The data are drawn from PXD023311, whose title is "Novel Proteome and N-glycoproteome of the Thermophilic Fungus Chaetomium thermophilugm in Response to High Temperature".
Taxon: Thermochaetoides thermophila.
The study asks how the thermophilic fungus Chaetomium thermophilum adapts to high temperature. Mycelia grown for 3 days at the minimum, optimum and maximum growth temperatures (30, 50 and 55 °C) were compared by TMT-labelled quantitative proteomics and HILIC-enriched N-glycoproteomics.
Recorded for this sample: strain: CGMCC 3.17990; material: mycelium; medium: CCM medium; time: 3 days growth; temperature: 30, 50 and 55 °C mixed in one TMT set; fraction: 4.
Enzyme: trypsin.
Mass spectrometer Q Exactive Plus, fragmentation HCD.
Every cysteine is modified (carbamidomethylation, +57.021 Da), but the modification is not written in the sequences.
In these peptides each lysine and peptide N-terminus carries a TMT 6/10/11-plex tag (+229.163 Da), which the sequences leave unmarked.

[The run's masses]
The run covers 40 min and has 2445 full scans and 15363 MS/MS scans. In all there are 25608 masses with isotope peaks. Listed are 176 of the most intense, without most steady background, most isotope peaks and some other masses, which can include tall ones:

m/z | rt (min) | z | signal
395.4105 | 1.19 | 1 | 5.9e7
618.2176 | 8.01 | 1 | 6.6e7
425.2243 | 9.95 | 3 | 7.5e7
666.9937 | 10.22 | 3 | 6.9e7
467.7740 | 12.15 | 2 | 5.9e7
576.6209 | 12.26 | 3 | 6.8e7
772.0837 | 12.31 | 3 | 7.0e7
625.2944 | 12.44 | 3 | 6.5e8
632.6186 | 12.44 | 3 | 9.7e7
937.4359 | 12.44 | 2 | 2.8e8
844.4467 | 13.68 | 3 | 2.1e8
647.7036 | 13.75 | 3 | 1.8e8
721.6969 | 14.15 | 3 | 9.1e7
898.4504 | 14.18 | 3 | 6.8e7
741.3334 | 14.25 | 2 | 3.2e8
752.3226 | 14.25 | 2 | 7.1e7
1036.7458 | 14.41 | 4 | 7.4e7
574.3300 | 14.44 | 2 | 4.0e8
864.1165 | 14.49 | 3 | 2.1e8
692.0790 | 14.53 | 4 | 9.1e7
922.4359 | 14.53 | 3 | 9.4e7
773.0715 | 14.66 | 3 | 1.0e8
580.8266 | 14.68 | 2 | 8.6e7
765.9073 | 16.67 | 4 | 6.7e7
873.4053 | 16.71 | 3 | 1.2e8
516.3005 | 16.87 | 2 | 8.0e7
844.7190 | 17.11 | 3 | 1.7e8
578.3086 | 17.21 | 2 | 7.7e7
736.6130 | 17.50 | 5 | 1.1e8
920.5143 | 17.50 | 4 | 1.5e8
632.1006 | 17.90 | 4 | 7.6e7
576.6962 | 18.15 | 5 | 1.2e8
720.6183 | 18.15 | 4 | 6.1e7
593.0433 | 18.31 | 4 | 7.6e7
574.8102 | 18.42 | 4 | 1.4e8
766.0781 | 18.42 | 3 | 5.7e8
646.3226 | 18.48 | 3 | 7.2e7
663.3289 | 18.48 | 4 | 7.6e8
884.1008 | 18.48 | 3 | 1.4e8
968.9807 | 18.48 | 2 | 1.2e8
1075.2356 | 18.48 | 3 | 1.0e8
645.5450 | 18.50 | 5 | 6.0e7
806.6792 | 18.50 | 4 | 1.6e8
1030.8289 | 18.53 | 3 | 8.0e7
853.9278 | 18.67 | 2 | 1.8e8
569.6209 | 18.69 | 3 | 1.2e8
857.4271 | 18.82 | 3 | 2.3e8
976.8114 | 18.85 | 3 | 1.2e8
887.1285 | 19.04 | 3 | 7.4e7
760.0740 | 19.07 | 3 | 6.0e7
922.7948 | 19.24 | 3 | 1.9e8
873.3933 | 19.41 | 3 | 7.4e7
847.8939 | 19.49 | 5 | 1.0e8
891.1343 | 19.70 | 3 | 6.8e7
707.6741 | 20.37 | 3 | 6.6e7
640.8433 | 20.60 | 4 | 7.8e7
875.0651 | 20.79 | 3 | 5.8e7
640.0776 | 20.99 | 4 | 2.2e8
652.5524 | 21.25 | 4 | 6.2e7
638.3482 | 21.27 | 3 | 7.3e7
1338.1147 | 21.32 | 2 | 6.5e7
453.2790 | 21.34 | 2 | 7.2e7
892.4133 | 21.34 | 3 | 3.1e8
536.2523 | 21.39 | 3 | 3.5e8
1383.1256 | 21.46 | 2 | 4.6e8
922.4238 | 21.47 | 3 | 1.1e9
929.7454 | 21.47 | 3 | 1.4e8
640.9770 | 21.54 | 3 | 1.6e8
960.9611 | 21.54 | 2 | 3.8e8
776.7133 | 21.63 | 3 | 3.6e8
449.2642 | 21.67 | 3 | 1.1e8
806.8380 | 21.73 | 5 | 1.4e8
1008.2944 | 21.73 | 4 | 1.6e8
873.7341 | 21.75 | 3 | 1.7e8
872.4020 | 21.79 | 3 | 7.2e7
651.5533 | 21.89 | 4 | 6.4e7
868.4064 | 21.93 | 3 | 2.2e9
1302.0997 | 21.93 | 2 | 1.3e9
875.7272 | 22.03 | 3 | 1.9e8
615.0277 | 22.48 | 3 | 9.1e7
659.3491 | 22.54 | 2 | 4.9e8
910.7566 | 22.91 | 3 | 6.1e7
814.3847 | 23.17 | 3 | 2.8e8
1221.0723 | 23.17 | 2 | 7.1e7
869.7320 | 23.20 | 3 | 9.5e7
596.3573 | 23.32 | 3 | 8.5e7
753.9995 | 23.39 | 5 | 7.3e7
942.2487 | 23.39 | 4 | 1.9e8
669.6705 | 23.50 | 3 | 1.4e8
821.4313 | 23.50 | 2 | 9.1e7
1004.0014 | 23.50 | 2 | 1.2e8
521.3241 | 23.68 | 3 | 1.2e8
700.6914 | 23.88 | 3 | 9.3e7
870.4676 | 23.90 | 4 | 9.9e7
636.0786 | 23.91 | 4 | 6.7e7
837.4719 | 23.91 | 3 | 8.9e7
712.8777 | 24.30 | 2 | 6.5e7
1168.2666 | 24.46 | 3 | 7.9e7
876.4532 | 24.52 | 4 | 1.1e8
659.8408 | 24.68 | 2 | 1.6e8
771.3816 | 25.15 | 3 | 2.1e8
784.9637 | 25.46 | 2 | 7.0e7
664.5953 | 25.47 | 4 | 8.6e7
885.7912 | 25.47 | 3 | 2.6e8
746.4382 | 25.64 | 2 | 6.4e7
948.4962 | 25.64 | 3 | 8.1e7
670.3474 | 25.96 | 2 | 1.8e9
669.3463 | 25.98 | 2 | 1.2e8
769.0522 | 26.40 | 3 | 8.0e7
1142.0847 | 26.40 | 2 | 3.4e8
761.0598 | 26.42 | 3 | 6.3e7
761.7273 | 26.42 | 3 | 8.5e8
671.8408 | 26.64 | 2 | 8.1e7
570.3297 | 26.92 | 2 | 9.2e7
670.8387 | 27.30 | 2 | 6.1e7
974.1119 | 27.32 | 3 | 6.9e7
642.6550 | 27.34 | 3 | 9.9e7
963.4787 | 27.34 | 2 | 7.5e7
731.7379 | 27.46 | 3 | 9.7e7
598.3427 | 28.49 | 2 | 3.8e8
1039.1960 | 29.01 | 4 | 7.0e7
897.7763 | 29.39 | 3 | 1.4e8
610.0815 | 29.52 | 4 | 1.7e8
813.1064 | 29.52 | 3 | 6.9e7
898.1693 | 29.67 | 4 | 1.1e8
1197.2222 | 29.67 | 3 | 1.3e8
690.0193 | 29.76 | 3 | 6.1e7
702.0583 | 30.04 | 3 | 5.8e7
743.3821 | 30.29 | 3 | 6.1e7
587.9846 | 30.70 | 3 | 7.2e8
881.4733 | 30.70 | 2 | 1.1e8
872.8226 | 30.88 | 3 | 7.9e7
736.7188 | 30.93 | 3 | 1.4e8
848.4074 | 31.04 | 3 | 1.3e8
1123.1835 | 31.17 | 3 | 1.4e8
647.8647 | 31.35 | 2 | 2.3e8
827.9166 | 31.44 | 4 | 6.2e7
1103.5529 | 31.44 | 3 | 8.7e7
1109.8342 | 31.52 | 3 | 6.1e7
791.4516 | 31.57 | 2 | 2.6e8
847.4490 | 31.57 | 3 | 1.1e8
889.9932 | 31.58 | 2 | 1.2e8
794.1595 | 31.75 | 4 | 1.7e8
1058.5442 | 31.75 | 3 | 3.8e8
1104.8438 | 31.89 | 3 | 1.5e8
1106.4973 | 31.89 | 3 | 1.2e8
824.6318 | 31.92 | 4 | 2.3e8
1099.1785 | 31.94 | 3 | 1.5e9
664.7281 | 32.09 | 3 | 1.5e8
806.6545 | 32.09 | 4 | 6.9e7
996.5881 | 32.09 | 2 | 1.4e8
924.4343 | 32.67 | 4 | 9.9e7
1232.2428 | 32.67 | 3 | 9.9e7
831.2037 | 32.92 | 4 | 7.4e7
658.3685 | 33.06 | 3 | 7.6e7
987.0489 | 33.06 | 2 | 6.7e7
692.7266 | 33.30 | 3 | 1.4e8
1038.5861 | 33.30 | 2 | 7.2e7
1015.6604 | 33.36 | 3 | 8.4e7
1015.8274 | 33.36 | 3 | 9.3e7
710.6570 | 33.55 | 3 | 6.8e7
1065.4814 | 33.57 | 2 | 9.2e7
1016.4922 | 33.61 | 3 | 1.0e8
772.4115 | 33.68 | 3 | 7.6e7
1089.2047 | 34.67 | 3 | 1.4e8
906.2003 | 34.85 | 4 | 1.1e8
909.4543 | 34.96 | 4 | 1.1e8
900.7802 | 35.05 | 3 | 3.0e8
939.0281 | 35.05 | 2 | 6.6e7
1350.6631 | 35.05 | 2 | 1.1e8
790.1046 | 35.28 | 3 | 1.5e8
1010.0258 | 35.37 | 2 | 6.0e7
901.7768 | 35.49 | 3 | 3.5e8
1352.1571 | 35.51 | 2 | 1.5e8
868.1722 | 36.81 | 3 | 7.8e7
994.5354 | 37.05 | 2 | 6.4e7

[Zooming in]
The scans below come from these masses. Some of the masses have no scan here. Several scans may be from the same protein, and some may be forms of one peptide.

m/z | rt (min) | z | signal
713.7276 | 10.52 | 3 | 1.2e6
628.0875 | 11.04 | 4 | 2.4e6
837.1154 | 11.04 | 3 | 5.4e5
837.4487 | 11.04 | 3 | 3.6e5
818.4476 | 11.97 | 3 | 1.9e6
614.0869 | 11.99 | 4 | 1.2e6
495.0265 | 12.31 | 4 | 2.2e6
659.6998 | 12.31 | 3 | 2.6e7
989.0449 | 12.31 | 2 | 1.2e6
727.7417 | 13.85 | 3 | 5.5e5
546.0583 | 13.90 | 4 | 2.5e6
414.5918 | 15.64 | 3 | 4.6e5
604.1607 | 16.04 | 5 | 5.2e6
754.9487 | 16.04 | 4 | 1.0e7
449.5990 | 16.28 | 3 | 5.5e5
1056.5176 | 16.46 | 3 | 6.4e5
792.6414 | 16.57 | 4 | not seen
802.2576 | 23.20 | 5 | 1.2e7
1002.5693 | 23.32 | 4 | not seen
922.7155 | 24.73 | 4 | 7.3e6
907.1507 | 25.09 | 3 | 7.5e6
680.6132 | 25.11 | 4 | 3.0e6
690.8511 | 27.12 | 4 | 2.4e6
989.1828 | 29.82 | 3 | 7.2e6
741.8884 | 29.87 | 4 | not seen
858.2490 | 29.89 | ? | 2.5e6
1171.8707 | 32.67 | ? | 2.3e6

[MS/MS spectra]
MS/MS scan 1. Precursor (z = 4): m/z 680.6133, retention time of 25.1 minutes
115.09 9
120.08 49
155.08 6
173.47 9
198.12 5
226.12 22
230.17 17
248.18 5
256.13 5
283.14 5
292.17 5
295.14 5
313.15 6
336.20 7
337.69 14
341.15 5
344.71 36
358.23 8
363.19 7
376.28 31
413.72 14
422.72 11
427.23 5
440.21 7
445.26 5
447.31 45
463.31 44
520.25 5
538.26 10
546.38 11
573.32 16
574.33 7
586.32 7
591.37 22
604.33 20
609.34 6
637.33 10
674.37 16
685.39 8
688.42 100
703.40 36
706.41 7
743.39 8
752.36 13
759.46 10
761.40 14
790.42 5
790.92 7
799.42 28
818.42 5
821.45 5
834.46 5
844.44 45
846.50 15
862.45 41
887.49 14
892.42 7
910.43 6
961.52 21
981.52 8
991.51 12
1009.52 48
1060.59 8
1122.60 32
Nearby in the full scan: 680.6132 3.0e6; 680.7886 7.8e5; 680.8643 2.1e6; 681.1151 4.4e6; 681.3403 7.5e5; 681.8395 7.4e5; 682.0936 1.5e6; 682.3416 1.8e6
Explained peaks:
m/z 376.28: y1+
m/z 463.31: y2+
m/z 591.37: y3+
m/z 688.42: y4+
m/z 344.71: y4++
m/z 759.46: y5+
m/z 961.52: y7+
m/z 1060.59: y8+
m/z 799.42: y14++
m/z 358.23: b1+
m/z 445.26: b2+
m/z 573.32: b3+
m/z 674.37: b4+
m/z 761.40: b5+
m/z 862.45: b6+
m/z 1009.52: b7+
m/z 1122.60: b8+
m/z 336.20: y4-NH3++
m/z 790.42: y14-H2O++
m/z 790.92: y14-NH3++
m/z 743.39: b5-H2O+
m/z 844.44: b6-H2O+
m/z 991.51: b7-H2O+
m/z 834.46: a6+
m/z 981.52: a7+
m/z 155.08: int(PG)
m/z 198.12: int(PQ-CO)
m/z 226.12: int(PQ)
m/z 256.13: int(PGT)
m/z 283.14: int(GPQ)
m/z 295.14: int(PQS-H2O)
m/z 313.15: int(PQS)
m/z 440.21: int(PQVD)
m/z 538.26: int(PGTGPQ)
m/z 120.08: immonium F
m/z 230.17: intact tag
Rank 1: QSQTSTFLPGTGPQVDSAPQSK
Certainty: confident, 99%
Source protein: Uncharacterized protein (CTHT_0011520, G0S0W9, Chaetomium thermophilum)

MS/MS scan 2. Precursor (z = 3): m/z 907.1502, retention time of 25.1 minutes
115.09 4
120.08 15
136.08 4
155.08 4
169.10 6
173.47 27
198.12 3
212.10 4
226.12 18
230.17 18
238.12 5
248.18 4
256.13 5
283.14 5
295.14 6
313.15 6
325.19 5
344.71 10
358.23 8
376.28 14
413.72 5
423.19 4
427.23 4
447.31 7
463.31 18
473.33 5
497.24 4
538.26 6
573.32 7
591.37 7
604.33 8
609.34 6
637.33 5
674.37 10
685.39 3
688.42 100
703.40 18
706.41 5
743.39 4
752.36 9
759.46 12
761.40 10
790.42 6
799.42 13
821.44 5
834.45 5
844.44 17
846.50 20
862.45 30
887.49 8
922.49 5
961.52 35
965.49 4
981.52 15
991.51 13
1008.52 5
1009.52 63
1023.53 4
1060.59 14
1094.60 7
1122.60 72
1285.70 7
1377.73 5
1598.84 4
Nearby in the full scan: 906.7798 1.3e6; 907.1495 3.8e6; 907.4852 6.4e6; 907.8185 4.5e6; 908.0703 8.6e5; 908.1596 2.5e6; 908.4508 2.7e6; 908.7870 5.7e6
Same neutral mass as scan 1, at another charge and at about the same time. Shared peaks include scan 1's y2+, y3+, y4+, y4++, y5+, y7+, y8+ and y14++.
Explained peaks:
m/z 376.28: y1+
m/z 463.31: y2+
m/z 591.37: y3+
m/z 688.42: y4+
m/z 344.71: y4++
m/z 759.46: y5+
m/z 846.50: y6+
m/z 961.52: y7+
m/z 1060.59: y8+
m/z 1285.70: y10+
m/z 799.42: y14++
m/z 1023.53: y18++
m/z 358.23: b1+
m/z 573.32: b3+
m/z 674.37: b4+
m/z 761.40: b5+
m/z 862.45: b6+
m/z 1009.52: b7+
m/z 1122.60: b8+
m/z 1377.73: b11+
m/z 790.42: y14-H2O++
m/z 743.39: b5-H2O+
m/z 844.44: b6-H2O+
m/z 991.51: b7-H2O+
m/z 834.45: a6+
m/z 981.52: a7+
m/z 1094.60: a8+
m/z 155.08: int(PG)
m/z 169.10: int(AP)
m/z 198.12: int(PQ-CO)
m/z 226.12: int(PQ)
m/z 238.12: int(PGT-H2O)
m/z 256.13: int(PGT)
m/z 283.14: int(GPQ)
m/z 295.14: int(PQS-H2O)
m/z 313.15: int(PQS)
m/z 325.19: int(PQV)
m/z 538.26: int(PGTGPQ)
m/z 120.08: immonium F
m/z 230.17: intact tag
Rank 1: QSQTSTFLPGTGPQVDSAPQSK
Certainty: confident, 99%
Source protein: Uncharacterized protein (CTHT_0011520, G0S0W9, Chaetomium thermophilum)

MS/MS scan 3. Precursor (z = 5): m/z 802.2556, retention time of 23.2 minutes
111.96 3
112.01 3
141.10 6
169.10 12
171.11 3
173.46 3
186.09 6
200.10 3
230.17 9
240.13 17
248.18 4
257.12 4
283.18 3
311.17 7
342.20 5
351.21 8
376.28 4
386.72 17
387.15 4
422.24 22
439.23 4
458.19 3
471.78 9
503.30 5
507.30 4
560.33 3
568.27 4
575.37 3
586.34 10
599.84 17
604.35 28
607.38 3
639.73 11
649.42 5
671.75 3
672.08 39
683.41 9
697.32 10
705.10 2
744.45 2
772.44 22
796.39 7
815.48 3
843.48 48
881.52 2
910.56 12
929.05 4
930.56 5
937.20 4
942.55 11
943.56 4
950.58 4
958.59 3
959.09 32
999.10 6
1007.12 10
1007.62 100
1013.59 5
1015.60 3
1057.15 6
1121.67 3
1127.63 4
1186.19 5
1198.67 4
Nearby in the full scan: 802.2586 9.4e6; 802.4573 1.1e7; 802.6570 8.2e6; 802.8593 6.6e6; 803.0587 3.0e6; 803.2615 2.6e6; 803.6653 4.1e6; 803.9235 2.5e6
Explained peaks:
m/z 376.28: y1+
m/z 575.37: y3+
m/z 1015.60: y7+
m/z 683.41: y10++
m/z 910.56: y12++
m/z 607.38: y12+++
m/z 959.09: y13++
m/z 639.73: y13+++
m/z 1007.62: y14++
m/z 672.08: y14+++
m/z 1057.15: y15++
m/z 705.10: y15+++
m/z 1121.67: y16++
m/z 1186.19: y17++
m/z 937.20: y22+++
m/z 503.30: b3+
m/z 604.35: b4+
m/z 772.44: b6+
m/z 843.48: b7+
m/z 942.55: b8+
m/z 1013.59: b9+
m/z 1127.63: b10+
m/z 1198.67: b11+
m/z 950.58: y13-NH3++
m/z 999.10: y14-NH3++
m/z 586.34: b4-H2O+
m/z 744.45: a6+
m/z 815.48: a7+
m/z 141.10: int(PA-CO)
m/z 169.10: int(PA)
m/z 171.11: int(AV)
m/z 186.09: int(AN)
m/z 200.10: int(AQ)
m/z 240.13: int(PAA)
m/z 257.12: int(ANA)
m/z 311.17: int(APAA)
m/z 387.15: int(QEE)
m/z 439.23: int(PAAAQ)
m/z 458.19: int(AQEE)
m/z 568.27: int(PAAAQE)
m/z 649.42: int(PPPK)
m/z 230.17: intact tag
Rank 1: TATTPAAVANAPAAAQEEVPPPKPPRPLTEAQK
Certainty: confident, 99%
Source protein: Cyclin dependent-like protein (CTHT_0002560, G0RZD3, Chaetomium thermophilum)

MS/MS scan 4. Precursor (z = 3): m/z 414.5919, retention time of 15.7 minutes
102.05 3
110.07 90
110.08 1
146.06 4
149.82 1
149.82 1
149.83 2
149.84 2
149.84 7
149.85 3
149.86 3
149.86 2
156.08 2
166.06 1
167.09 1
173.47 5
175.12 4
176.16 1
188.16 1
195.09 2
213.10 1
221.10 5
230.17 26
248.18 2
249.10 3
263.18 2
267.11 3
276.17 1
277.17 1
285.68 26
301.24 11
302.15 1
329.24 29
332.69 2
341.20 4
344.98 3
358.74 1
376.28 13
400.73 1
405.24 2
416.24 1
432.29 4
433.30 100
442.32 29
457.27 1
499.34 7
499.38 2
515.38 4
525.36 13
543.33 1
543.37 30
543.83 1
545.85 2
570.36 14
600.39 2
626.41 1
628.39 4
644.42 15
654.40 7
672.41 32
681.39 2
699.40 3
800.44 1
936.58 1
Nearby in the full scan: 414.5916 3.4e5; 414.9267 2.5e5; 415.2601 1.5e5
Explained peaks:
m/z 376.28: y1+
m/z 433.30: y2+
m/z 570.36: y3+
m/z 285.68: y3++
m/z 699.40: y4+
m/z 800.44: y5+
m/z 400.73: y5++
m/z 457.27: y6++
m/z 329.24: b1+
m/z 442.32: b2+
m/z 543.37: b3+
m/z 672.41: b4+
m/z 405.24: b5++
m/z 277.17: y3-NH3++
m/z 681.39: y4-H2O+
m/z 341.20: y4-H2O++
m/z 525.36: b3-H2O+
m/z 654.40: b4-H2O+
m/z 301.24: a1+
m/z 515.38: a3+
m/z 644.42: a4+
m/z 167.09: int(HG-CO)
m/z 195.09: int(HG)
m/z 249.10: int(EH-H2O)
m/z 267.11: int(EH)
m/z 102.05: immonium E
m/z 110.07: immonium H
m/z 230.17: intact tag
Rank 1: VLTEHGK
Certainty: confident, 99%
Source protein: Citrate synthase (CTHT_0008530, G0S029, Chaetomium thermophilum)

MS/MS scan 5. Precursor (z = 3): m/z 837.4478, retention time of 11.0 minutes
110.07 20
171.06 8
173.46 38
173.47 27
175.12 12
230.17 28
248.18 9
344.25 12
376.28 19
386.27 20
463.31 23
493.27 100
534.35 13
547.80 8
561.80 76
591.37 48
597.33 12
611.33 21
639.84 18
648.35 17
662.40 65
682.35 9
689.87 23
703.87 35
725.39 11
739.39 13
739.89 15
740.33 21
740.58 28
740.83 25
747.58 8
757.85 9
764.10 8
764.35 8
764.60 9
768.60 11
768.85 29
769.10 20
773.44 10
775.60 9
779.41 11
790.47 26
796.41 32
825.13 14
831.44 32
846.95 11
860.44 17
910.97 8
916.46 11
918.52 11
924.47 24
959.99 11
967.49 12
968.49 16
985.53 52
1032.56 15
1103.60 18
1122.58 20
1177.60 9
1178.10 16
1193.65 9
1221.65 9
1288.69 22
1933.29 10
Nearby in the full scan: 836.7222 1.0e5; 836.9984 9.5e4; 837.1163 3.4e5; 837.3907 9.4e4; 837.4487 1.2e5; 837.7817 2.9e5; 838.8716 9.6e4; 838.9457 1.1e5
Explained peaks:
m/z 376.28: y1+
m/z 463.31: y2+
m/z 534.35: y3+
m/z 591.37: y4+
m/z 662.40: y5+
m/z 790.47: y6+
m/z 918.52: y7+
m/z 1032.56: y8+
m/z 1103.60: y9+
m/z 1288.69: y11+
m/z 386.27: b1+
m/z 985.53: b8+
m/z 493.27: b8++
m/z 1122.58: b9+
m/z 561.80: b9++
m/z 1221.65: b10+
m/z 611.33: b10++
m/z 639.84: b11++
m/z 703.87: b12++
m/z 739.39: b13++
m/z 796.41: b14++
m/z 860.44: b15++
m/z 924.47: b16++
m/z 959.99: b17++
m/z 773.44: y6-NH3+
m/z 968.49: b8-NH3+
m/z 1193.65: a10+
m/z 831.44: p-NH3+++
m/z 110.07: immonium H
m/z 230.17: intact tag
m/z 739.89: b13++ isotope
Rank 1: RPGTASADHVGQANQQAGASK as its M+1 isotope
Certainty: confident, 99%
Source protein: PhoD-like phosphatase domain-containing protein (CTHT_0073660, G0SHX0, Chaetomium thermophilum)

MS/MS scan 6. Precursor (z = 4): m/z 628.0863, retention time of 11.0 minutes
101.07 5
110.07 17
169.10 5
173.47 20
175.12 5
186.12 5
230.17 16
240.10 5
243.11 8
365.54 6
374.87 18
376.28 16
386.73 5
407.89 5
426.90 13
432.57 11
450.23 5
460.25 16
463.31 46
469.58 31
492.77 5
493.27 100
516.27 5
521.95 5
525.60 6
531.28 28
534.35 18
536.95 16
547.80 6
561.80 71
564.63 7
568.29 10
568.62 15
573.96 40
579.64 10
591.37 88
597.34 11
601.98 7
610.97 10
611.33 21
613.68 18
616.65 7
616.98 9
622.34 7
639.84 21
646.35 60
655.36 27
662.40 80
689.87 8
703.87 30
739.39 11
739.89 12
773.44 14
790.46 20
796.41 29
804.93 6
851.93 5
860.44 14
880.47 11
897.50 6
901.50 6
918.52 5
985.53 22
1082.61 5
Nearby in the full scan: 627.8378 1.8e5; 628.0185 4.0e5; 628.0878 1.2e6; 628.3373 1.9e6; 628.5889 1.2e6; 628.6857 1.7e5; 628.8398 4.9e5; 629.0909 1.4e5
Explained peaks:
m/z 376.28: y1+
m/z 463.31: y2+
m/z 534.35: y3+
m/z 591.37: y4+
m/z 662.40: y5+
m/z 790.46: y6+
m/z 918.52: y7+
m/z 985.53: b8+
m/z 493.27: b8++
m/z 561.80: b9++
m/z 374.87: b9+++
m/z 611.33: b10++
m/z 407.89: b10+++
m/z 639.84: b11++
m/z 426.90: b11+++
m/z 703.87: b12++
m/z 469.58: b12+++
m/z 739.39: b13++
m/z 796.41: b14++
m/z 531.28: b14+++
m/z 860.44: b15++
m/z 573.96: b15+++
m/z 616.65: b16+++
m/z 773.44: y6-NH3+
m/z 386.73: y6-H2O++
m/z 901.50: y7-NH3+
m/z 851.93: b15-NH3++
m/z 243.11: int(NQ)
m/z 101.07: immonium Q
m/z 110.07: immonium H
m/z 230.17: intact tag
m/z 616.98: b16+++ isotope
m/z 739.89: b13++ isotope
Rank 1: RPGTASADHVGQANQQAGASK
Certainty: confident, 99%
Source protein: PhoD-like phosphatase domain-containing protein (CTHT_0073660, G0SHX0, Chaetomium thermophilum)

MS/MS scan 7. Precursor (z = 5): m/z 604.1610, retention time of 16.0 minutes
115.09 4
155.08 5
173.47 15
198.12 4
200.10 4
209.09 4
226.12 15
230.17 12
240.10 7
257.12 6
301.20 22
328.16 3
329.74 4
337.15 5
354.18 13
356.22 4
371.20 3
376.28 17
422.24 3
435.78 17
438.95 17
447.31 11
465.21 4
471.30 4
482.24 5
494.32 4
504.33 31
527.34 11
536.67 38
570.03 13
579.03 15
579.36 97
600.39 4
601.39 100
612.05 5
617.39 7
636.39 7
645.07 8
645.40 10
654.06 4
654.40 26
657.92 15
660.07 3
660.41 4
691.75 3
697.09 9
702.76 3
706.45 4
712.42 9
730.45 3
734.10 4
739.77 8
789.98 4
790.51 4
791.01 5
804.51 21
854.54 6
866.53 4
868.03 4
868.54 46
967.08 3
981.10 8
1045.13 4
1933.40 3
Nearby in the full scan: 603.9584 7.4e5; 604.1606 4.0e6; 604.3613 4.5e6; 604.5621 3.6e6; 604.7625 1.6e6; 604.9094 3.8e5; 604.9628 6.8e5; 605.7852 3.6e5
Explained peaks:
m/z 376.28: y1+
m/z 447.31: y2+
m/z 504.33: y3+
m/z 601.39: y4+
m/z 301.20: y4++
m/z 329.74: b2++
m/z 435.78: b4++
m/z 657.92: b6++
m/z 438.95: b6+++
m/z 706.45: b7++
m/z 471.30: b7+++
m/z 804.51: b9++
m/z 536.67: b9+++
m/z 868.54: b10++
m/z 579.36: b10+++
m/z 981.10: b12++
m/z 654.40: b12+++
m/z 1045.13: b13++
m/z 697.09: b13+++
m/z 739.77: b14+++
m/z 712.42: y5-NH3+
m/z 155.08: int(PG)
m/z 198.12: int(QP-CO)
m/z 200.10: int(QA)
m/z 226.12: int(QP)
m/z 257.12: int(QQ)
m/z 328.16: int(QQA)
m/z 354.18: int(QPQ)
m/z 422.24: int(PPVQ)
m/z 482.24: int(QPQQ)
m/z 230.17: intact tag
Rank 1: AKPDSKPPVQPQQQAQPGAK
Certainty: confident, 99%
Source protein: Uncharacterized protein (CTHT_0011520, G0S0W9, Chaetomium thermophilum)

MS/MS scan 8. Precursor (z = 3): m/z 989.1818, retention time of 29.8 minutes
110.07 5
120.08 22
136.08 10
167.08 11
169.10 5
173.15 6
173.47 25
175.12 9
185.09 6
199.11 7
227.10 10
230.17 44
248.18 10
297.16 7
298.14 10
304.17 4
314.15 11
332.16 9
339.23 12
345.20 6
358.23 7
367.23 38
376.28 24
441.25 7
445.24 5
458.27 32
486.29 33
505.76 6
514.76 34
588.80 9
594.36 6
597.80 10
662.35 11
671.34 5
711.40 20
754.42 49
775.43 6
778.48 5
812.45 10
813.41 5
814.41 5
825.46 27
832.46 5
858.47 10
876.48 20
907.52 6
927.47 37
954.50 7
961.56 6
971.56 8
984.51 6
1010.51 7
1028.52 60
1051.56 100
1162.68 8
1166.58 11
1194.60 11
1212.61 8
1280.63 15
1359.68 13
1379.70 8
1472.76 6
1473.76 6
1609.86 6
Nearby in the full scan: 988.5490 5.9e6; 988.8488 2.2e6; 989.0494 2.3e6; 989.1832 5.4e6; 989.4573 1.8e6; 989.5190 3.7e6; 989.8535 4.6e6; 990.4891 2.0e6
Explained peaks:
m/z 175.12: y1+
m/z 458.27: y4+
m/z 754.42: y7+
m/z 825.46: y8+
m/z 954.50: y9+
m/z 1051.56: y10+
m/z 1166.58: y11+
m/z 1280.63: y12+
m/z 1379.70: y13+
m/z 358.23: b1+
m/z 486.29: b2+
m/z 711.40: b4+
m/z 812.45: b5+
m/z 927.47: b6+
m/z 1028.52: b7+
m/z 1212.61: b9+
m/z 1359.68: b10+
m/z 1472.76: b11+
m/z 441.25: y4-NH3+
m/z 1010.51: b7-H2O+
m/z 1194.60: b9-H2O+
m/z 167.08: int(PS-H2O)
m/z 169.10: int(AP)
m/z 185.09: int(PS)
m/z 199.11: int(TP)
m/z 227.10: int(PE)
m/z 297.16: int(PAQ)
m/z 298.14: int(PEA)
m/z 314.15: int(PSF-H2O)
m/z 332.16: int(PSF)
m/z 445.24: int(PSFI)
m/z 120.08: immonium F
m/z 230.17: intact tag
m/z 1473.76: b11+ isotope
Rank 1: QQPQTDTPSFIIVNDPEAPAQPSVR as its M+1 isotope
Certainty: confident, 99%
Source protein: Uncharacterized protein (CTHT_0011520, G0S0W9, Chaetomium thermophilum)

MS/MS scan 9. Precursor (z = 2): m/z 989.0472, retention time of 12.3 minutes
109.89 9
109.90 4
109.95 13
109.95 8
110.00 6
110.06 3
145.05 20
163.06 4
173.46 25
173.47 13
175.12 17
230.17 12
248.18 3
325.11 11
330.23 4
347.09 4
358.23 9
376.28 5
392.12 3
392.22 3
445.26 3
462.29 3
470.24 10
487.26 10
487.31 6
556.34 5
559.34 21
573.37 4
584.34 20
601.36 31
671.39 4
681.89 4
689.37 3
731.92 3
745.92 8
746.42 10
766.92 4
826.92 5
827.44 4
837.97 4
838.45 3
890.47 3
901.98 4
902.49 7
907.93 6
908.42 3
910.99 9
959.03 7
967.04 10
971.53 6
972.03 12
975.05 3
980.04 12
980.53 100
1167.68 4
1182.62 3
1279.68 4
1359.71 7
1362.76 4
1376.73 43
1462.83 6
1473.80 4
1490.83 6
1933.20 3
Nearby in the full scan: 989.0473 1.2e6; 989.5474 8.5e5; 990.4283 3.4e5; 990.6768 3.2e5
Explained peaks:
m/z 175.12: y1+
m/z 487.26: y4+
m/z 1182.62: y10+
m/z 1279.68: y11+
m/z 1376.73: y12+
m/z 766.92: y13++
m/z 358.23: b1+
m/z 445.26: b2+
m/z 601.36: b3+
m/z 1362.76: b10+
m/z 681.89: b10++
m/z 1490.83: b11+
m/z 745.92: b11++
m/z 837.97: b13++
m/z 901.98: b14++
m/z 470.24: y4-NH3+
m/z 838.45: y7-H2O+
m/z 1359.71: y12-NH3+
m/z 584.34: b3-NH3+
m/z 1473.80: b11-NH3+
m/z 330.23: a1+
m/z 573.37: a3+
m/z 1462.83: a11+
m/z 980.04: p-H2O++
m/z 980.53: p-NH3++
m/z 230.17: intact tag
m/z 746.42: b11++ isotope
m/z 902.49: b14++ isotope
Rank 1: QSRPPPTQLQQPSQR
Certainty: confident, 99%
Source protein: Uncharacterized protein (CTHT_0011520, G0S0W9, Chaetomium thermophilum)

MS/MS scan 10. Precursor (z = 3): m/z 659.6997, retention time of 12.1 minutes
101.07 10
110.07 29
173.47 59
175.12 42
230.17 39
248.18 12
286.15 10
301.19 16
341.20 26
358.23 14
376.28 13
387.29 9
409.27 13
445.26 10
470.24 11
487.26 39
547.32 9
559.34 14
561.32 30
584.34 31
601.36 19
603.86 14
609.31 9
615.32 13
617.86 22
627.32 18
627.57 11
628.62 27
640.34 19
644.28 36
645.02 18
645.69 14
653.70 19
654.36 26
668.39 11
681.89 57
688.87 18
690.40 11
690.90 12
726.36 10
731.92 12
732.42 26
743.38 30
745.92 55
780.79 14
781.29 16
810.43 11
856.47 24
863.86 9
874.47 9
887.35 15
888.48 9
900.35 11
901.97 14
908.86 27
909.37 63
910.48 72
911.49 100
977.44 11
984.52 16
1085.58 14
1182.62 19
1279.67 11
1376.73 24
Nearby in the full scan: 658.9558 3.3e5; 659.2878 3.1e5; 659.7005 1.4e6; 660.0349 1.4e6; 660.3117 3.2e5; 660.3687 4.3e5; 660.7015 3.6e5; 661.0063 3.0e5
Same neutral mass as scan 9, at another charge and at about the same time. Recurring here: scan 9's b3+, b10++, b11++, y1+, y4+, y10+, y11+ and y12+.
Explained peaks:
m/z 175.12: y1+
m/z 487.26: y4+
m/z 615.32: y5+
m/z 743.38: y6+
m/z 856.47: y7+
m/z 984.52: y8+
m/z 1085.58: y9+
m/z 1182.62: y10+
m/z 1279.67: y11+
m/z 640.34: y11++
m/z 1376.73: y12+
m/z 688.87: y12++
m/z 810.43: y14++
m/z 358.23: b1+
m/z 445.26: b2+
m/z 601.36: b3+
m/z 301.19: b3++
m/z 561.32: b8++
m/z 617.86: b9++
m/z 681.89: b10++
m/z 745.92: b11++
m/z 286.15: y2-NH3+
m/z 470.24: y4-NH3+
m/z 726.36: y6-NH3+
m/z 584.34: b3-NH3+
m/z 341.20: b4-NH3++
m/z 653.70: p-H2O+++
m/z 101.07: immonium Q
m/z 230.17: intact tag
Rank 1: QSRPPPTQLQQPSQR
Certainty: confident, 99%
Source protein: Uncharacterized protein (CTHT_0011520, G0S0W9, Chaetomium thermophilum)

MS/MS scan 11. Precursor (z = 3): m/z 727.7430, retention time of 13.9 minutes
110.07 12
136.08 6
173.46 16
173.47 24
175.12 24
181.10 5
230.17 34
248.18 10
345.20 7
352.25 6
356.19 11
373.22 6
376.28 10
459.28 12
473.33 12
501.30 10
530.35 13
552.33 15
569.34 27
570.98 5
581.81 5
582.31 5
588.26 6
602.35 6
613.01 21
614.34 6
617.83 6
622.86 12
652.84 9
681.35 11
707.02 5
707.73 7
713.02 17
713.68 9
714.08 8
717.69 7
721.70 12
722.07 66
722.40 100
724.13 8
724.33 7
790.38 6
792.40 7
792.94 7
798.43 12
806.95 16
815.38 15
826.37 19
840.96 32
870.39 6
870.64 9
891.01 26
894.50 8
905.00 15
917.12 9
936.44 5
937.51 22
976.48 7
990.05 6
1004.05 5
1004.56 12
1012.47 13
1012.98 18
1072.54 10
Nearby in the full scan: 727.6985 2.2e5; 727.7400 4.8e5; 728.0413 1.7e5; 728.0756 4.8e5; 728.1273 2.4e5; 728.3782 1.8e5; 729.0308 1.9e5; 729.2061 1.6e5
Explained peaks:
m/z 175.12: y1+
m/z 373.22: y3+
m/z 569.34: y5+
m/z 937.51: y9+
m/z 840.96: y16++
m/z 613.01: y17+++
m/z 345.20: b1+
m/z 501.30: b2+
m/z 894.50: b6+
m/z 622.86: b9++
m/z 806.95: b13++
m/z 905.00: b15++
m/z 1004.05: b17++
m/z 356.19: y3-NH3+
m/z 681.35: y6-NH3+
m/z 614.34: b9-NH3++
m/z 798.43: b13-NH3++
m/z 230.17: intact tag
Rank 1: DRPPAQPPRPAAEPVPTR
Certainty: probable, 90%
Source protein: Cyclin dependent-like protein (CTHT_0002560, G0RZD3, Chaetomium thermophilum)

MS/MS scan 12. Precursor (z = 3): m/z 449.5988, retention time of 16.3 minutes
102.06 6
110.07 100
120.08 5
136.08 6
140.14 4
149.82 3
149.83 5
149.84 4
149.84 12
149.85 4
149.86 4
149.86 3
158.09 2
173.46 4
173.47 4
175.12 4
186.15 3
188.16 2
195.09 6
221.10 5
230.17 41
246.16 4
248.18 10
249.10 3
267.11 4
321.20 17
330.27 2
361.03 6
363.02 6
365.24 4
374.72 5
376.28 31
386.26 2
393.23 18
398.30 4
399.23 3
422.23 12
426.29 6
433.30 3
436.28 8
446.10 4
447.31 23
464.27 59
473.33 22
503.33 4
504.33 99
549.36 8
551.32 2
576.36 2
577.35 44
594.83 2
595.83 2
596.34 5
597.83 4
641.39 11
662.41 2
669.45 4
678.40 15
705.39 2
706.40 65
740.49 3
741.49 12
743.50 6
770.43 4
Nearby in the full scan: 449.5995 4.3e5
Explained peaks:
m/z 376.28: y1+
m/z 447.31: y2+
m/z 504.33: y3+
m/z 641.39: y4+
m/z 321.20: y4++
m/z 770.43: y5+
m/z 393.23: b1+
m/z 464.27: b2+
m/z 577.35: b3+
m/z 706.40: b4+
m/z 422.23: b5++
m/z 365.24: a1+
m/z 436.28: a2+
m/z 549.36: a3+
m/z 678.40: a4+
m/z 195.09: int(HG)
m/z 249.10: int(EH-H2O)
m/z 267.11: int(EH)
m/z 102.06: immonium E
m/z 110.07: immonium H
m/z 136.08: immonium Y
m/z 230.17: intact tag
Rank 1: YAIEHGAK
Certainty: confident, 99%
Source protein: Phosphoglycerate kinase (CTHT_0037370, G0S7X8, Chaetomium thermophilum)

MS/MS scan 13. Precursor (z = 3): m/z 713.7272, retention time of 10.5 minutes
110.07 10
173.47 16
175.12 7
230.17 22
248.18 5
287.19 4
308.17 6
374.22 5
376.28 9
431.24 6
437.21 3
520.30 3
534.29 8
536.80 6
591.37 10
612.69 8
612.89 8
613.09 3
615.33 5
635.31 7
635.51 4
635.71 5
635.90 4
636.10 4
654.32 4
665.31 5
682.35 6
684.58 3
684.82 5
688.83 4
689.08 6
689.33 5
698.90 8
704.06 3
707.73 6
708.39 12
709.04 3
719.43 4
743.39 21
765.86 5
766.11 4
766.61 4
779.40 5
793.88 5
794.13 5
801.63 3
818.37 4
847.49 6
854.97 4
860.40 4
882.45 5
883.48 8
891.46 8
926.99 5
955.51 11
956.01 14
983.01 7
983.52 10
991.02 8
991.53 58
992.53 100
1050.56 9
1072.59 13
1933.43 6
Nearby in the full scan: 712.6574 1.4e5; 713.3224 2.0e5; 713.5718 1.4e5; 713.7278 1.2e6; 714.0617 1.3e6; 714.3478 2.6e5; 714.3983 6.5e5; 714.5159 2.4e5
Explained peaks:
m/z 376.28: y1+
m/z 591.37: y3+
m/z 719.43: y4+
m/z 847.49: y5+
m/z 1072.59: y7+
m/z 536.80: y7++
m/z 698.90: y10++
m/z 854.97: y13++
m/z 883.48: y14++
m/z 926.99: y15++
m/z 287.19: b1+
m/z 374.22: b2+
m/z 431.24: b3+
m/z 615.33: b5+
m/z 743.39: b6+
m/z 534.29: b9++
m/z 882.45: b15++
m/z 1050.56: b9-NH3+
m/z 707.73: p-H2O+++
m/z 230.17: intact tag
Rank 1: GSGPSQPARPQQQSQK
Certainty: confident, 99%
Source protein: Uncharacterized protein (CTHT_0011520, G0S0W9, Chaetomium thermophilum)

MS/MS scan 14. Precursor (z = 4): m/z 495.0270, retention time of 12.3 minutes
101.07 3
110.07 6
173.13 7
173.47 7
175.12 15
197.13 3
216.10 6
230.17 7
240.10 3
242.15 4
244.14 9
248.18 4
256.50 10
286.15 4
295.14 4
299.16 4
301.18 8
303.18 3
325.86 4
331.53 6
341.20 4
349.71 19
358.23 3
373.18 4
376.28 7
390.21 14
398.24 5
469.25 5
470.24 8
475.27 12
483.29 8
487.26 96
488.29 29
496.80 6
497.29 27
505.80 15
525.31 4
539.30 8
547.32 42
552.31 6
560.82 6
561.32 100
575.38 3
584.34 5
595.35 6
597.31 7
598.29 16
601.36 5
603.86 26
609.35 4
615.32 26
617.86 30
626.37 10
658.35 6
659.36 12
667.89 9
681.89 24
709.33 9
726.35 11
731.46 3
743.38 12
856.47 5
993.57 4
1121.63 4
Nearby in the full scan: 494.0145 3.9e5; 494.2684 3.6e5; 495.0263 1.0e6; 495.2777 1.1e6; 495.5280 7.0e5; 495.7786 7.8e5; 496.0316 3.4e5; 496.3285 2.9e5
The same neutral mass as scan 9, in a different charge state and at about the same time. Shared peaks include that scan's b1+, b3+, b10++, y1+ and y4+.
Explained peaks:
m/z 175.12: y1+
m/z 303.18: y2+
m/z 390.21: y3+
m/z 487.26: y4+
m/z 244.14: y4++
m/z 615.32: y5+
m/z 743.38: y6+
m/z 856.47: y7+
m/z 358.23: b1+
m/z 601.36: b3+
m/z 301.18: b3++
m/z 349.71: b4++
m/z 398.24: b5++
m/z 993.57: b7+
m/z 497.29: b7++
m/z 1121.63: b8+
m/z 561.32: b8++
m/z 617.86: b9++
m/z 681.89: b10++
m/z 286.15: y2-NH3+
m/z 373.18: y3-NH3+
m/z 469.25: y4-H2O+
m/z 470.24: y4-NH3+
m/z 597.31: y5-H2O+
m/z 598.29: y5-NH3+
m/z 299.16: y5-H2O++
m/z 726.35: y6-NH3+
m/z 584.34: b3-NH3+
m/z 341.20: b4-NH3++
m/z 488.29: b7-H2O++
m/z 552.31: b8-H2O++
m/z 609.35: b9-NH3++
m/z 216.10: int(SQ)
m/z 242.15: int(QL)
m/z 101.07: immonium Q
m/z 230.17: intact tag
Rank 1: QSRPPPTQLQQPSQR
Certainty: confident, 99%
Source protein: Uncharacterized protein (CTHT_0011520, G0S0W9, Chaetomium thermophilum)

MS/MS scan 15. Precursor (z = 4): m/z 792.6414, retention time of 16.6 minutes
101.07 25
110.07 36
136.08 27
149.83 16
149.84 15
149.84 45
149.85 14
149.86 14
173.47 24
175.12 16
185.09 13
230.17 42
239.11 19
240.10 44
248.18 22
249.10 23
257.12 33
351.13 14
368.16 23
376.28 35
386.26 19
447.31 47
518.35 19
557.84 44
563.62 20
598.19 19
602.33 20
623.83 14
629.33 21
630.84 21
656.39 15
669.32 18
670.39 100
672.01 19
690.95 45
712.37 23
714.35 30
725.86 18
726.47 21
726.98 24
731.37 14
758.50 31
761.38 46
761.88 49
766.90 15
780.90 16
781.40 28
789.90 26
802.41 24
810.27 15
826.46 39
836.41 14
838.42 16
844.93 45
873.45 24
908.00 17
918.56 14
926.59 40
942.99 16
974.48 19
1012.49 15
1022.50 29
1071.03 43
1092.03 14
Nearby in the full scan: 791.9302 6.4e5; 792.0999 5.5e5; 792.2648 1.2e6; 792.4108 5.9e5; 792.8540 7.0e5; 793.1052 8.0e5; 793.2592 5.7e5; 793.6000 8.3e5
Explained peaks:
m/z 175.12: y1+
m/z 602.33: y6+
m/z 731.37: y7+
m/z 802.41: y8+
m/z 873.45: y9+
m/z 669.32: b12++
m/z 725.86: b13++
m/z 761.38: b14++
m/z 101.07: immonium Q
m/z 110.07: immonium H
m/z 230.17: intact tag
m/z 761.88: b14++ isotope
Rank 1: APSNPSGTGHSDLAPSSATTTQAAESPATAR
Certainty: probable, 90%
Source protein: Uncharacterized protein (CTHT_0037240, G0S7W6, Chaetomium thermophilum)

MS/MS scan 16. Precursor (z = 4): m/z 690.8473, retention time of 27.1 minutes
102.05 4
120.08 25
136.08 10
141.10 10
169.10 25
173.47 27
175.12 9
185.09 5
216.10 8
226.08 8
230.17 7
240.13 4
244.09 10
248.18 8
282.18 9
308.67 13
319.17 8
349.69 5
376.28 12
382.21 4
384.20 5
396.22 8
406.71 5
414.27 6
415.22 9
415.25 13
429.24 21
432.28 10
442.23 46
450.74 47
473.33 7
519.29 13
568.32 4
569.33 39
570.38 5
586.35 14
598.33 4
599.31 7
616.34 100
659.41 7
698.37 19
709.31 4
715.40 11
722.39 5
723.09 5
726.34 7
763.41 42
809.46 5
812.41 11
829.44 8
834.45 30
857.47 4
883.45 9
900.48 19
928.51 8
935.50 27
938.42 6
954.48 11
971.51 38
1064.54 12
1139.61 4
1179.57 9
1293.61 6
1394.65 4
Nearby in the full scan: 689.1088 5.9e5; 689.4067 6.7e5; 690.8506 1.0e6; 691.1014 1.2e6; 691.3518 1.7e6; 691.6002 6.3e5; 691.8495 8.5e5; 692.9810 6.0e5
Explained peaks: none
Rank 1: no peptide assigned

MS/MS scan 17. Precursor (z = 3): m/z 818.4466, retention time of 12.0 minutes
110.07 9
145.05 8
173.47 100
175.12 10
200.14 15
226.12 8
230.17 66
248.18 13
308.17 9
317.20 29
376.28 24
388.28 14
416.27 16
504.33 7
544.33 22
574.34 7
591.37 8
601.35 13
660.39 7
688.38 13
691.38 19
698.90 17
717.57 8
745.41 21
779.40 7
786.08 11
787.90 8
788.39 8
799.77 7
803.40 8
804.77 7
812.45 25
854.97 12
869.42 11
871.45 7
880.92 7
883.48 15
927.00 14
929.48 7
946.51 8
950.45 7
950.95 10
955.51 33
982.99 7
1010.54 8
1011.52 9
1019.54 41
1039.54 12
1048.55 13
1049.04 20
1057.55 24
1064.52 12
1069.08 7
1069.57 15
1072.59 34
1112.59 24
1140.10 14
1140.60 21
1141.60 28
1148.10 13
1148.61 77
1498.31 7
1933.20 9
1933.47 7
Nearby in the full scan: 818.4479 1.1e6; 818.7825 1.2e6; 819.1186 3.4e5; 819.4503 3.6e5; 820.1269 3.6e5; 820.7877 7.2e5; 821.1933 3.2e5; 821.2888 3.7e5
Relative to scan 13, the neutral mass is about 314.16 Da heavier. Shared peaks include that scan's y1+, y3+, y7+, y10++, y13++, y14++ and y15++. Moved by the same mass: that scan's b1+ to 601.35 (b4+ here), b2+ to 688.38 (b5+ here), b3+ to 745.41 (b6+ here), b5+ to 929.48 (b8+ here), b6+ to 1057.55 (b9+ here).
Explained peaks:
m/z 376.28: y1+
m/z 504.33: y2+
m/z 591.37: y3+
m/z 1072.59: y7+
m/z 698.90: y10++
m/z 854.97: y13++
m/z 883.48: y14++
m/z 927.00: y15++
m/z 955.51: y16++
m/z 1019.54: y17++
m/z 1069.08: y18++
m/z 317.20: b1+
m/z 416.27: b2+
m/z 544.33: b3+
m/z 601.35: b4+
m/z 688.38: b5+
m/z 745.41: b6+
m/z 929.48: b8+
m/z 1057.55: b9+
m/z 691.38: b12++
m/z 1039.54: b18++
m/z 574.34: y3-NH3+
m/z 946.51: y16-H2O++
m/z 1010.54: y17-H2O++
m/z 388.28: a2+
m/z 660.39: a5+
m/z 812.45: p-H2O+++
m/z 226.12: int(QP)
m/z 230.17: intact tag
Rank 1: SVQGSGPSQPARPQQQSQK
Certainty: confident, 99%
Source protein: Uncharacterized protein (CTHT_0011520, G0S0W9, Chaetomium thermophilum)

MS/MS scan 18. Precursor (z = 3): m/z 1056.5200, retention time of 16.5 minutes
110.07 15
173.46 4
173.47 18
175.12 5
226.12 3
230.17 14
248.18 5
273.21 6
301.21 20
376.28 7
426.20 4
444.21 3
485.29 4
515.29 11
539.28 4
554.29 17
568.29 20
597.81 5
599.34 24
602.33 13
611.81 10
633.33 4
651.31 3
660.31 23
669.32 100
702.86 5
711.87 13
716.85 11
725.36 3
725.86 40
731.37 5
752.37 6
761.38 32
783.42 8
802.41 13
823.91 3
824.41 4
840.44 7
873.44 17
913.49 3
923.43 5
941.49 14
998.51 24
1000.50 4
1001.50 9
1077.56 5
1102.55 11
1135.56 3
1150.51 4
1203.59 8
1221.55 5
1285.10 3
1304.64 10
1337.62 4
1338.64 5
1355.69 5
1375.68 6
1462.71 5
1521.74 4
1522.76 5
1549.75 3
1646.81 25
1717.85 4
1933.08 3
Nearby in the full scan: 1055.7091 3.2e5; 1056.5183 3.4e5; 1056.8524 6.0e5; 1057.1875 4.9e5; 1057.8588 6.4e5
Same neutral mass as scan 15, at another charge and at about the same time. Recurring here: scan 15's b12++, b13++, b14++, y1+, y6+, y7+, y8+ and y9+.
Explained peaks:
m/z 175.12: y1+
m/z 515.29: y5+
m/z 602.33: y6+
m/z 731.37: y7+
m/z 802.41: y8+
m/z 873.44: y9+
m/z 1001.50: y10+
m/z 1102.55: y11+
m/z 1203.59: y12+
m/z 1304.64: y13+
m/z 1375.68: y14+
m/z 1462.71: y15+
m/z 1549.75: y16+
m/z 1646.81: y17+
m/z 823.91: y17++
m/z 1717.85: y18+
m/z 1285.10: y27++
m/z 301.21: b1+
m/z 485.29: b3+
m/z 599.34: b4+
m/z 783.42: b6+
m/z 840.44: b7+
m/z 941.49: b8+
m/z 998.51: b9+
m/z 1135.56: b10+
m/z 568.29: b10++
m/z 611.81: b11++
m/z 1337.62: b12+
m/z 669.32: b12++
m/z 725.86: b13++
m/z 1521.74: b14+
m/z 761.38: b14++
m/z 660.31: b12-H2O++
m/z 716.85: b13-H2O++
m/z 752.37: b14-H2O++
m/z 273.21: a1+
m/z 913.49: a8+
m/z 444.21: int(PSSAT)
m/z 110.07: immonium H
m/z 230.17: intact tag
m/z 824.41: y17++ isotope
Rank 1: APSNPSGTGHSDLAPSSATTTQAAESPATAR
Certainty: confident, 99%
Source protein: Uncharacterized protein (CTHT_0037240, G0S7W6, Chaetomium thermophilum)

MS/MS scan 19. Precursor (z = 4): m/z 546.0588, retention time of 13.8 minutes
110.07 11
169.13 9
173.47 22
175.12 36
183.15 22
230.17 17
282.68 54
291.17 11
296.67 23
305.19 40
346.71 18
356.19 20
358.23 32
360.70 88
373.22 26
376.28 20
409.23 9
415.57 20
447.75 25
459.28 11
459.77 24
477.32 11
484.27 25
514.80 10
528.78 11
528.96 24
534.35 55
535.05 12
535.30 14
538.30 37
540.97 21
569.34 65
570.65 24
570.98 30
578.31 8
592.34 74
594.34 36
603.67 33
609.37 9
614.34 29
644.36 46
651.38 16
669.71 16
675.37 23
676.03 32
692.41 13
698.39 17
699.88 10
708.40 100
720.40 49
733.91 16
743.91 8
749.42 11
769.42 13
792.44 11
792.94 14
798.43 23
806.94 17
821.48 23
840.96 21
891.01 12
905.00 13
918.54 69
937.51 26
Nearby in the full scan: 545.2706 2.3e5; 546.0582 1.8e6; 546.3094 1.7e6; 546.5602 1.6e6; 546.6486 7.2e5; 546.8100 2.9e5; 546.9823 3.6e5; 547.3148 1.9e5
The same neutral mass as scan 11, at another charge and at about the same time. Recurring here: that scan's b13++, b15++, y1+, y3+, y5+, y9+ and y16++.
Explained peaks:
m/z 175.12: y1+
m/z 373.22: y3+
m/z 569.34: y5+
m/z 698.39: y6+
m/z 769.42: y7+
m/z 937.51: y9+
m/z 644.36: y12++
m/z 708.40: y13++
m/z 743.91: y14++
m/z 792.44: y15++
m/z 840.96: y16++
m/z 447.75: b6++
m/z 415.57: b9+++
m/z 806.94: b13++
m/z 538.30: b13+++
m/z 570.65: b14+++
m/z 905.00: b15++
m/z 603.67: b15+++
m/z 669.71: b17+++
m/z 356.19: y3-NH3+
m/z 699.88: y13-NH3++
m/z 484.27: b2-NH3+
m/z 291.17: b3-NH3++
m/z 749.42: b5-NH3+
m/z 614.34: b9-NH3++
m/z 733.91: b12-NH3++
m/z 798.43: b13-NH3++
m/z 230.17: intact tag
m/z 570.98: b14+++ isotope
m/z 792.94: y15++ isotope
Rank 1: DRPPAQPPRPAAEPVPTR
Certainty: confident, 99%
Source protein: Cyclin dependent-like protein (CTHT_0002560, G0RZD3, Chaetomium thermophilum)

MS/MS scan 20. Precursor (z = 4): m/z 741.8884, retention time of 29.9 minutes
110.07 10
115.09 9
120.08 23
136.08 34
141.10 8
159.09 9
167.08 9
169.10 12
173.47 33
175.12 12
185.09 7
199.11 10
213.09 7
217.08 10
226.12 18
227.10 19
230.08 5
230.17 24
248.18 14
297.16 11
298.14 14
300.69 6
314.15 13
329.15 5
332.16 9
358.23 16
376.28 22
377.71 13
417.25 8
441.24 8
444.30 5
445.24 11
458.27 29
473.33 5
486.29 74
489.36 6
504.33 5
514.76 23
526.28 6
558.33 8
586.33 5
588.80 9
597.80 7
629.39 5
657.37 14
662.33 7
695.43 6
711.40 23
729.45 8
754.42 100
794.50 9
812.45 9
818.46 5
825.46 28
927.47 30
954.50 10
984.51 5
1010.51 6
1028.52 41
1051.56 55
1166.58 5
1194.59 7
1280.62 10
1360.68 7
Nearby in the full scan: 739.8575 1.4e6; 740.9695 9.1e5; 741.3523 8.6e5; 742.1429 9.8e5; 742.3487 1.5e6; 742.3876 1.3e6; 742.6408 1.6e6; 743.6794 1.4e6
Explained peaks:
m/z 175.12: y1+
m/z 458.27: y4+
m/z 586.33: y5+
m/z 657.37: y6+
m/z 754.42: y7+
m/z 377.71: y7++
m/z 825.46: y8+
m/z 954.50: y9+
m/z 1051.56: y10+
m/z 526.28: y10++
m/z 1166.58: y11+
m/z 1280.62: y12+
m/z 358.23: b1+
m/z 486.29: b2+
m/z 711.40: b4+
m/z 812.45: b5+
m/z 927.47: b6+
m/z 1028.52: b7+
m/z 441.24: y4-NH3+
m/z 1010.51: b7-H2O+
m/z 1194.59: b9-H2O+
m/z 141.10: int(AP-CO)
m/z 167.08: int(PS-H2O)
m/z 169.10: int(AP)
m/z 185.09: int(PS)
m/z 199.11: int(TP)
m/z 213.09: int(DP)
m/z 217.08: int(TD)
m/z 226.12: int(QP)
m/z 227.10: int(PE)
m/z 230.08: int(ND)
m/z 297.16: int(PAQ)
m/z 298.14: int(PEA)
m/z 314.15: int(PSF-H2O)
m/z 329.15: int(VND)
m/z 332.16: int(PSF)
m/z 445.24: int(PSFI)
m/z 558.33: int(PSFII)
m/z 120.08: immonium F
m/z 230.17: intact tag
Rank 1: QQPQTDTPSFIIVNDPEAPAQPSVR
Certainty: confident, 99%
Source protein: Uncharacterized protein (CTHT_0011520, G0S0W9, Chaetomium thermophilum)

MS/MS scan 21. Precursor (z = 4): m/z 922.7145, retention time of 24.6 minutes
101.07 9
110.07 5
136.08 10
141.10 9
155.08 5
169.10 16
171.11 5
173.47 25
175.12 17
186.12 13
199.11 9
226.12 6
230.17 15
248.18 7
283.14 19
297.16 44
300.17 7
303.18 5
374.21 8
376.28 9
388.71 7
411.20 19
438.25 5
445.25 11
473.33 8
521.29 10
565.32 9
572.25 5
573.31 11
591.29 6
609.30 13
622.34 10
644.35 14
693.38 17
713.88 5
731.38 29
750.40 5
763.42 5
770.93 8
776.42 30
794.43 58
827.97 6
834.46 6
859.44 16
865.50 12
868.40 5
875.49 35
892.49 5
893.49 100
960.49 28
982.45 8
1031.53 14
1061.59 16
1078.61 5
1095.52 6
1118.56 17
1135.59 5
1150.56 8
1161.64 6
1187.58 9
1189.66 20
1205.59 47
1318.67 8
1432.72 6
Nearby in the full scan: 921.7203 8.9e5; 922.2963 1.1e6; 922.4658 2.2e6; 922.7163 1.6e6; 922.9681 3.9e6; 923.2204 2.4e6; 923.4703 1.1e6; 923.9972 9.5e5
Explained peaks:
m/z 175.12: y1+
m/z 303.18: y2+
m/z 374.21: y3+
m/z 445.25: y4+
m/z 573.31: y5+
m/z 644.35: y6+
m/z 731.38: y7+
m/z 859.44: y8+
m/z 960.49: y9+
m/z 1031.53: y10+
m/z 1118.56: y11+
m/z 1205.59: y12+
m/z 1318.67: y13+
m/z 1432.72: y14+
m/z 1150.56: y22++
m/z 521.29: b2+
m/z 622.34: b3+
m/z 693.38: b4+
m/z 794.43: b5+
m/z 893.49: b6+
m/z 1061.59: b8+
m/z 1189.66: b9+
m/z 1187.58: y12-H2O+
m/z 776.42: b5-H2O+
m/z 875.49: b6-H2O+
m/z 865.50: a6+
m/z 1161.64: a9+
m/z 141.10: int(PA-CO)
m/z 155.08: int(PG)
m/z 169.10: int(PA)
m/z 171.11: int(PT-CO)
m/z 199.11: int(PT)
m/z 226.12: int(QP)
m/z 283.14: int(PGQ)
m/z 297.16: int(PAQ)
m/z 411.20: int(PGQQ)
m/z 572.25: int(PTMQN)
m/z 609.30: int(PTPGQQ)
m/z 101.07: immonium Q
m/z 136.08: immonium Y
m/z 230.17: intact tag
Rank 1: YQTATVPAQPTPGQQPTMQNISSATQSAQAAQR as its M+1 isotope
Certainty: probable, 90%
Source protein: Uncharacterized protein (CTHT_0011520, G0S0W9, Chaetomium thermophilum)

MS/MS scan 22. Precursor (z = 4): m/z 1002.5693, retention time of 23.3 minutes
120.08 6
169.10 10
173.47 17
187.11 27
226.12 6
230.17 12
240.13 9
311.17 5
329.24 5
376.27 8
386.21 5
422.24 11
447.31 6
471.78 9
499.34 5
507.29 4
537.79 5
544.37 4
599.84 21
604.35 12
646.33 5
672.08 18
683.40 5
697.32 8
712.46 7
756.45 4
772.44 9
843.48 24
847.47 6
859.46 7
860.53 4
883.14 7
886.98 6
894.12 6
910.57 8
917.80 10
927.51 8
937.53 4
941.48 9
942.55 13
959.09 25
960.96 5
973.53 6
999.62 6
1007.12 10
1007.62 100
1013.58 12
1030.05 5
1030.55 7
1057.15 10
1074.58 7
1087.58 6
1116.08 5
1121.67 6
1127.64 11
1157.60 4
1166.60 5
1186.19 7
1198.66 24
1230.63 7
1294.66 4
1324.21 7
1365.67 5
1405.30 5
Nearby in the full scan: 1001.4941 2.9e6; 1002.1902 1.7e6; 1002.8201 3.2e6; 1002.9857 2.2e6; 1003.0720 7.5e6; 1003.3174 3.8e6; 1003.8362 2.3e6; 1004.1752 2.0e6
Same neutral mass as scan 3, in a different charge state and at about the same time. Shared peaks include scan 3's y10++, y12++, y13++, y14++, y14+++, y15++, y16++ and y17++.
Explained peaks:
m/z 376.27: y1+
m/z 683.40: y10++
m/z 910.57: y12++
m/z 959.09: y13++
m/z 1007.62: y14++
m/z 672.08: y14+++
m/z 1057.15: y15++
m/z 1121.67: y16++
m/z 1186.19: y17++
m/z 1405.30: y22++
m/z 604.35: b4+
m/z 772.44: b6+
m/z 843.48: b7+
m/z 942.55: b8+
m/z 1013.58: b9+
m/z 1127.64: b10+
m/z 1198.66: b11+
m/z 169.10: int(PA)
m/z 240.13: int(PAA)
m/z 311.17: int(APAA)
m/z 230.17: intact tag
Rank 1: TATTPAAVANAPAAAQEEVPPPKPPRPLTEAQK
Certainty: probable, 90%
Source protein: Cyclin dependent-like protein (CTHT_0002560, G0RZD3, Chaetomium thermophilum)

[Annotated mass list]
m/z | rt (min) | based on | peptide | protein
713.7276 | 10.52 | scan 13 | GSGPSQPARPQQQSQK | Uncharacterized protein (G0S0W9)
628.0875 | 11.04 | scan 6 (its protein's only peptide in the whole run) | RPGTASADHVGQANQQAGASK | PhoD-like phosphatase domain-containing protein (G0SHX0) (rests on one peptide)
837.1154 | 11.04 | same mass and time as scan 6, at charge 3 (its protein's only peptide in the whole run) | RPGTASADHVGQANQQAGASK | PhoD-like phosphatase domain-containing protein (G0SHX0) (rests on one peptide)
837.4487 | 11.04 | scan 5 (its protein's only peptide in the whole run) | RPGTASADHVGQANQQAGASK as its M+1 isotope | PhoD-like phosphatase domain-containing protein (G0SHX0) (rests on one peptide)
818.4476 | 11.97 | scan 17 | SVQGSGPSQPARPQQQSQK | Uncharacterized protein (G0S0W9)
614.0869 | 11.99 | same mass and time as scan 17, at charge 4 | SVQGSGPSQPARPQQQSQK | Uncharacterized protein (G0S0W9)
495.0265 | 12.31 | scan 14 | QSRPPPTQLQQPSQR | Uncharacterized protein (G0S0W9)
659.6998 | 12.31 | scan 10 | QSRPPPTQLQQPSQR | Uncharacterized protein (G0S0W9)
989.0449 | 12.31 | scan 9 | QSRPPPTQLQQPSQR | Uncharacterized protein (G0S0W9)
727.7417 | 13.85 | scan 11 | DRPPAQPPRPAAEPVPTR | Cyclin dependent-like protein (G0RZD3)
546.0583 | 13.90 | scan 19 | DRPPAQPPRPAAEPVPTR | Cyclin dependent-like protein (G0RZD3)
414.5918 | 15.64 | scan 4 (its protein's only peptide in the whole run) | VLTEHGK | Citrate synthase (G0S029) (rests on one peptide)
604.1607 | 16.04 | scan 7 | AKPDSKPPVQPQQQAQPGAK | Uncharacterized protein (G0S0W9)
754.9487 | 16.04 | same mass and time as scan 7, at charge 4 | AKPDSKPPVQPQQQAQPGAK | Uncharacterized protein (G0S0W9)
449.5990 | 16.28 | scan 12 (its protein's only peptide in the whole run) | YAIEHGAK | Phosphoglycerate kinase (G0S7X8) (rests on one peptide)
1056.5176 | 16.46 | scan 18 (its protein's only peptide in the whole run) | APSNPSGTGHSDLAPSSATTTQAAESPATAR | Uncharacterized protein (G0S7W6) (rests on one peptide)
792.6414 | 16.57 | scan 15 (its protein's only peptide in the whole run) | APSNPSGTGHSDLAPSSATTTQAAESPATAR | Uncharacterized protein (G0S7W6) (rests on one peptide)
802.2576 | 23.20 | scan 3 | TATTPAAVANAPAAAQEEVPPPKPPRPLTEAQK | Cyclin dependent-like protein (G0RZD3)
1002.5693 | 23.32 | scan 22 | TATTPAAVANAPAAAQEEVPPPKPPRPLTEAQK | Cyclin dependent-like protein (G0RZD3)
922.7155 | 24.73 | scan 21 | YQTATVPAQPTPGQQPTMQNISSATQSAQAAQR as its M+1 isotope | Uncharacterized protein (G0S0W9)
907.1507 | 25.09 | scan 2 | QSQTSTFLPGTGPQVDSAPQSK | Uncharacterized protein (G0S0W9)
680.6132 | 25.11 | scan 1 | QSQTSTFLPGTGPQVDSAPQSK | Uncharacterized protein (G0S0W9)
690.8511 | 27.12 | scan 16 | unlabelled | -
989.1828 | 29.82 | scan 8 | QQPQTDTPSFIIVNDPEAPAQPSVR as its M+1 isotope | Uncharacterized protein (G0S0W9)
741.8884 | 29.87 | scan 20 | QQPQTDTPSFIIVNDPEAPAQPSVR | Uncharacterized protein (G0S0W9)
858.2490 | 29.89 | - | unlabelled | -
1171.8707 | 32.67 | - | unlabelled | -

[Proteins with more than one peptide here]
- Scans 1, 2, 7, 8, 9, 10, 13, 14, 17, 20 and 21: 7 peptides of Uncharacterized protein (CTHT_0011520, G0S0W9, Chaetomium thermophilum). These scans cover residues 741-762, 828-847, 1308-1340, 1369-1387 and 1747-1786 of its 1990 residues.
- Scans 3, 11, 19 and 22: 2 peptides of Cyclin dependent-like protein (CTHT_0002560, G0RZD3, Chaetomium thermophilum). These scans cover residues 40-72 and 119-136 of its 1576 residues.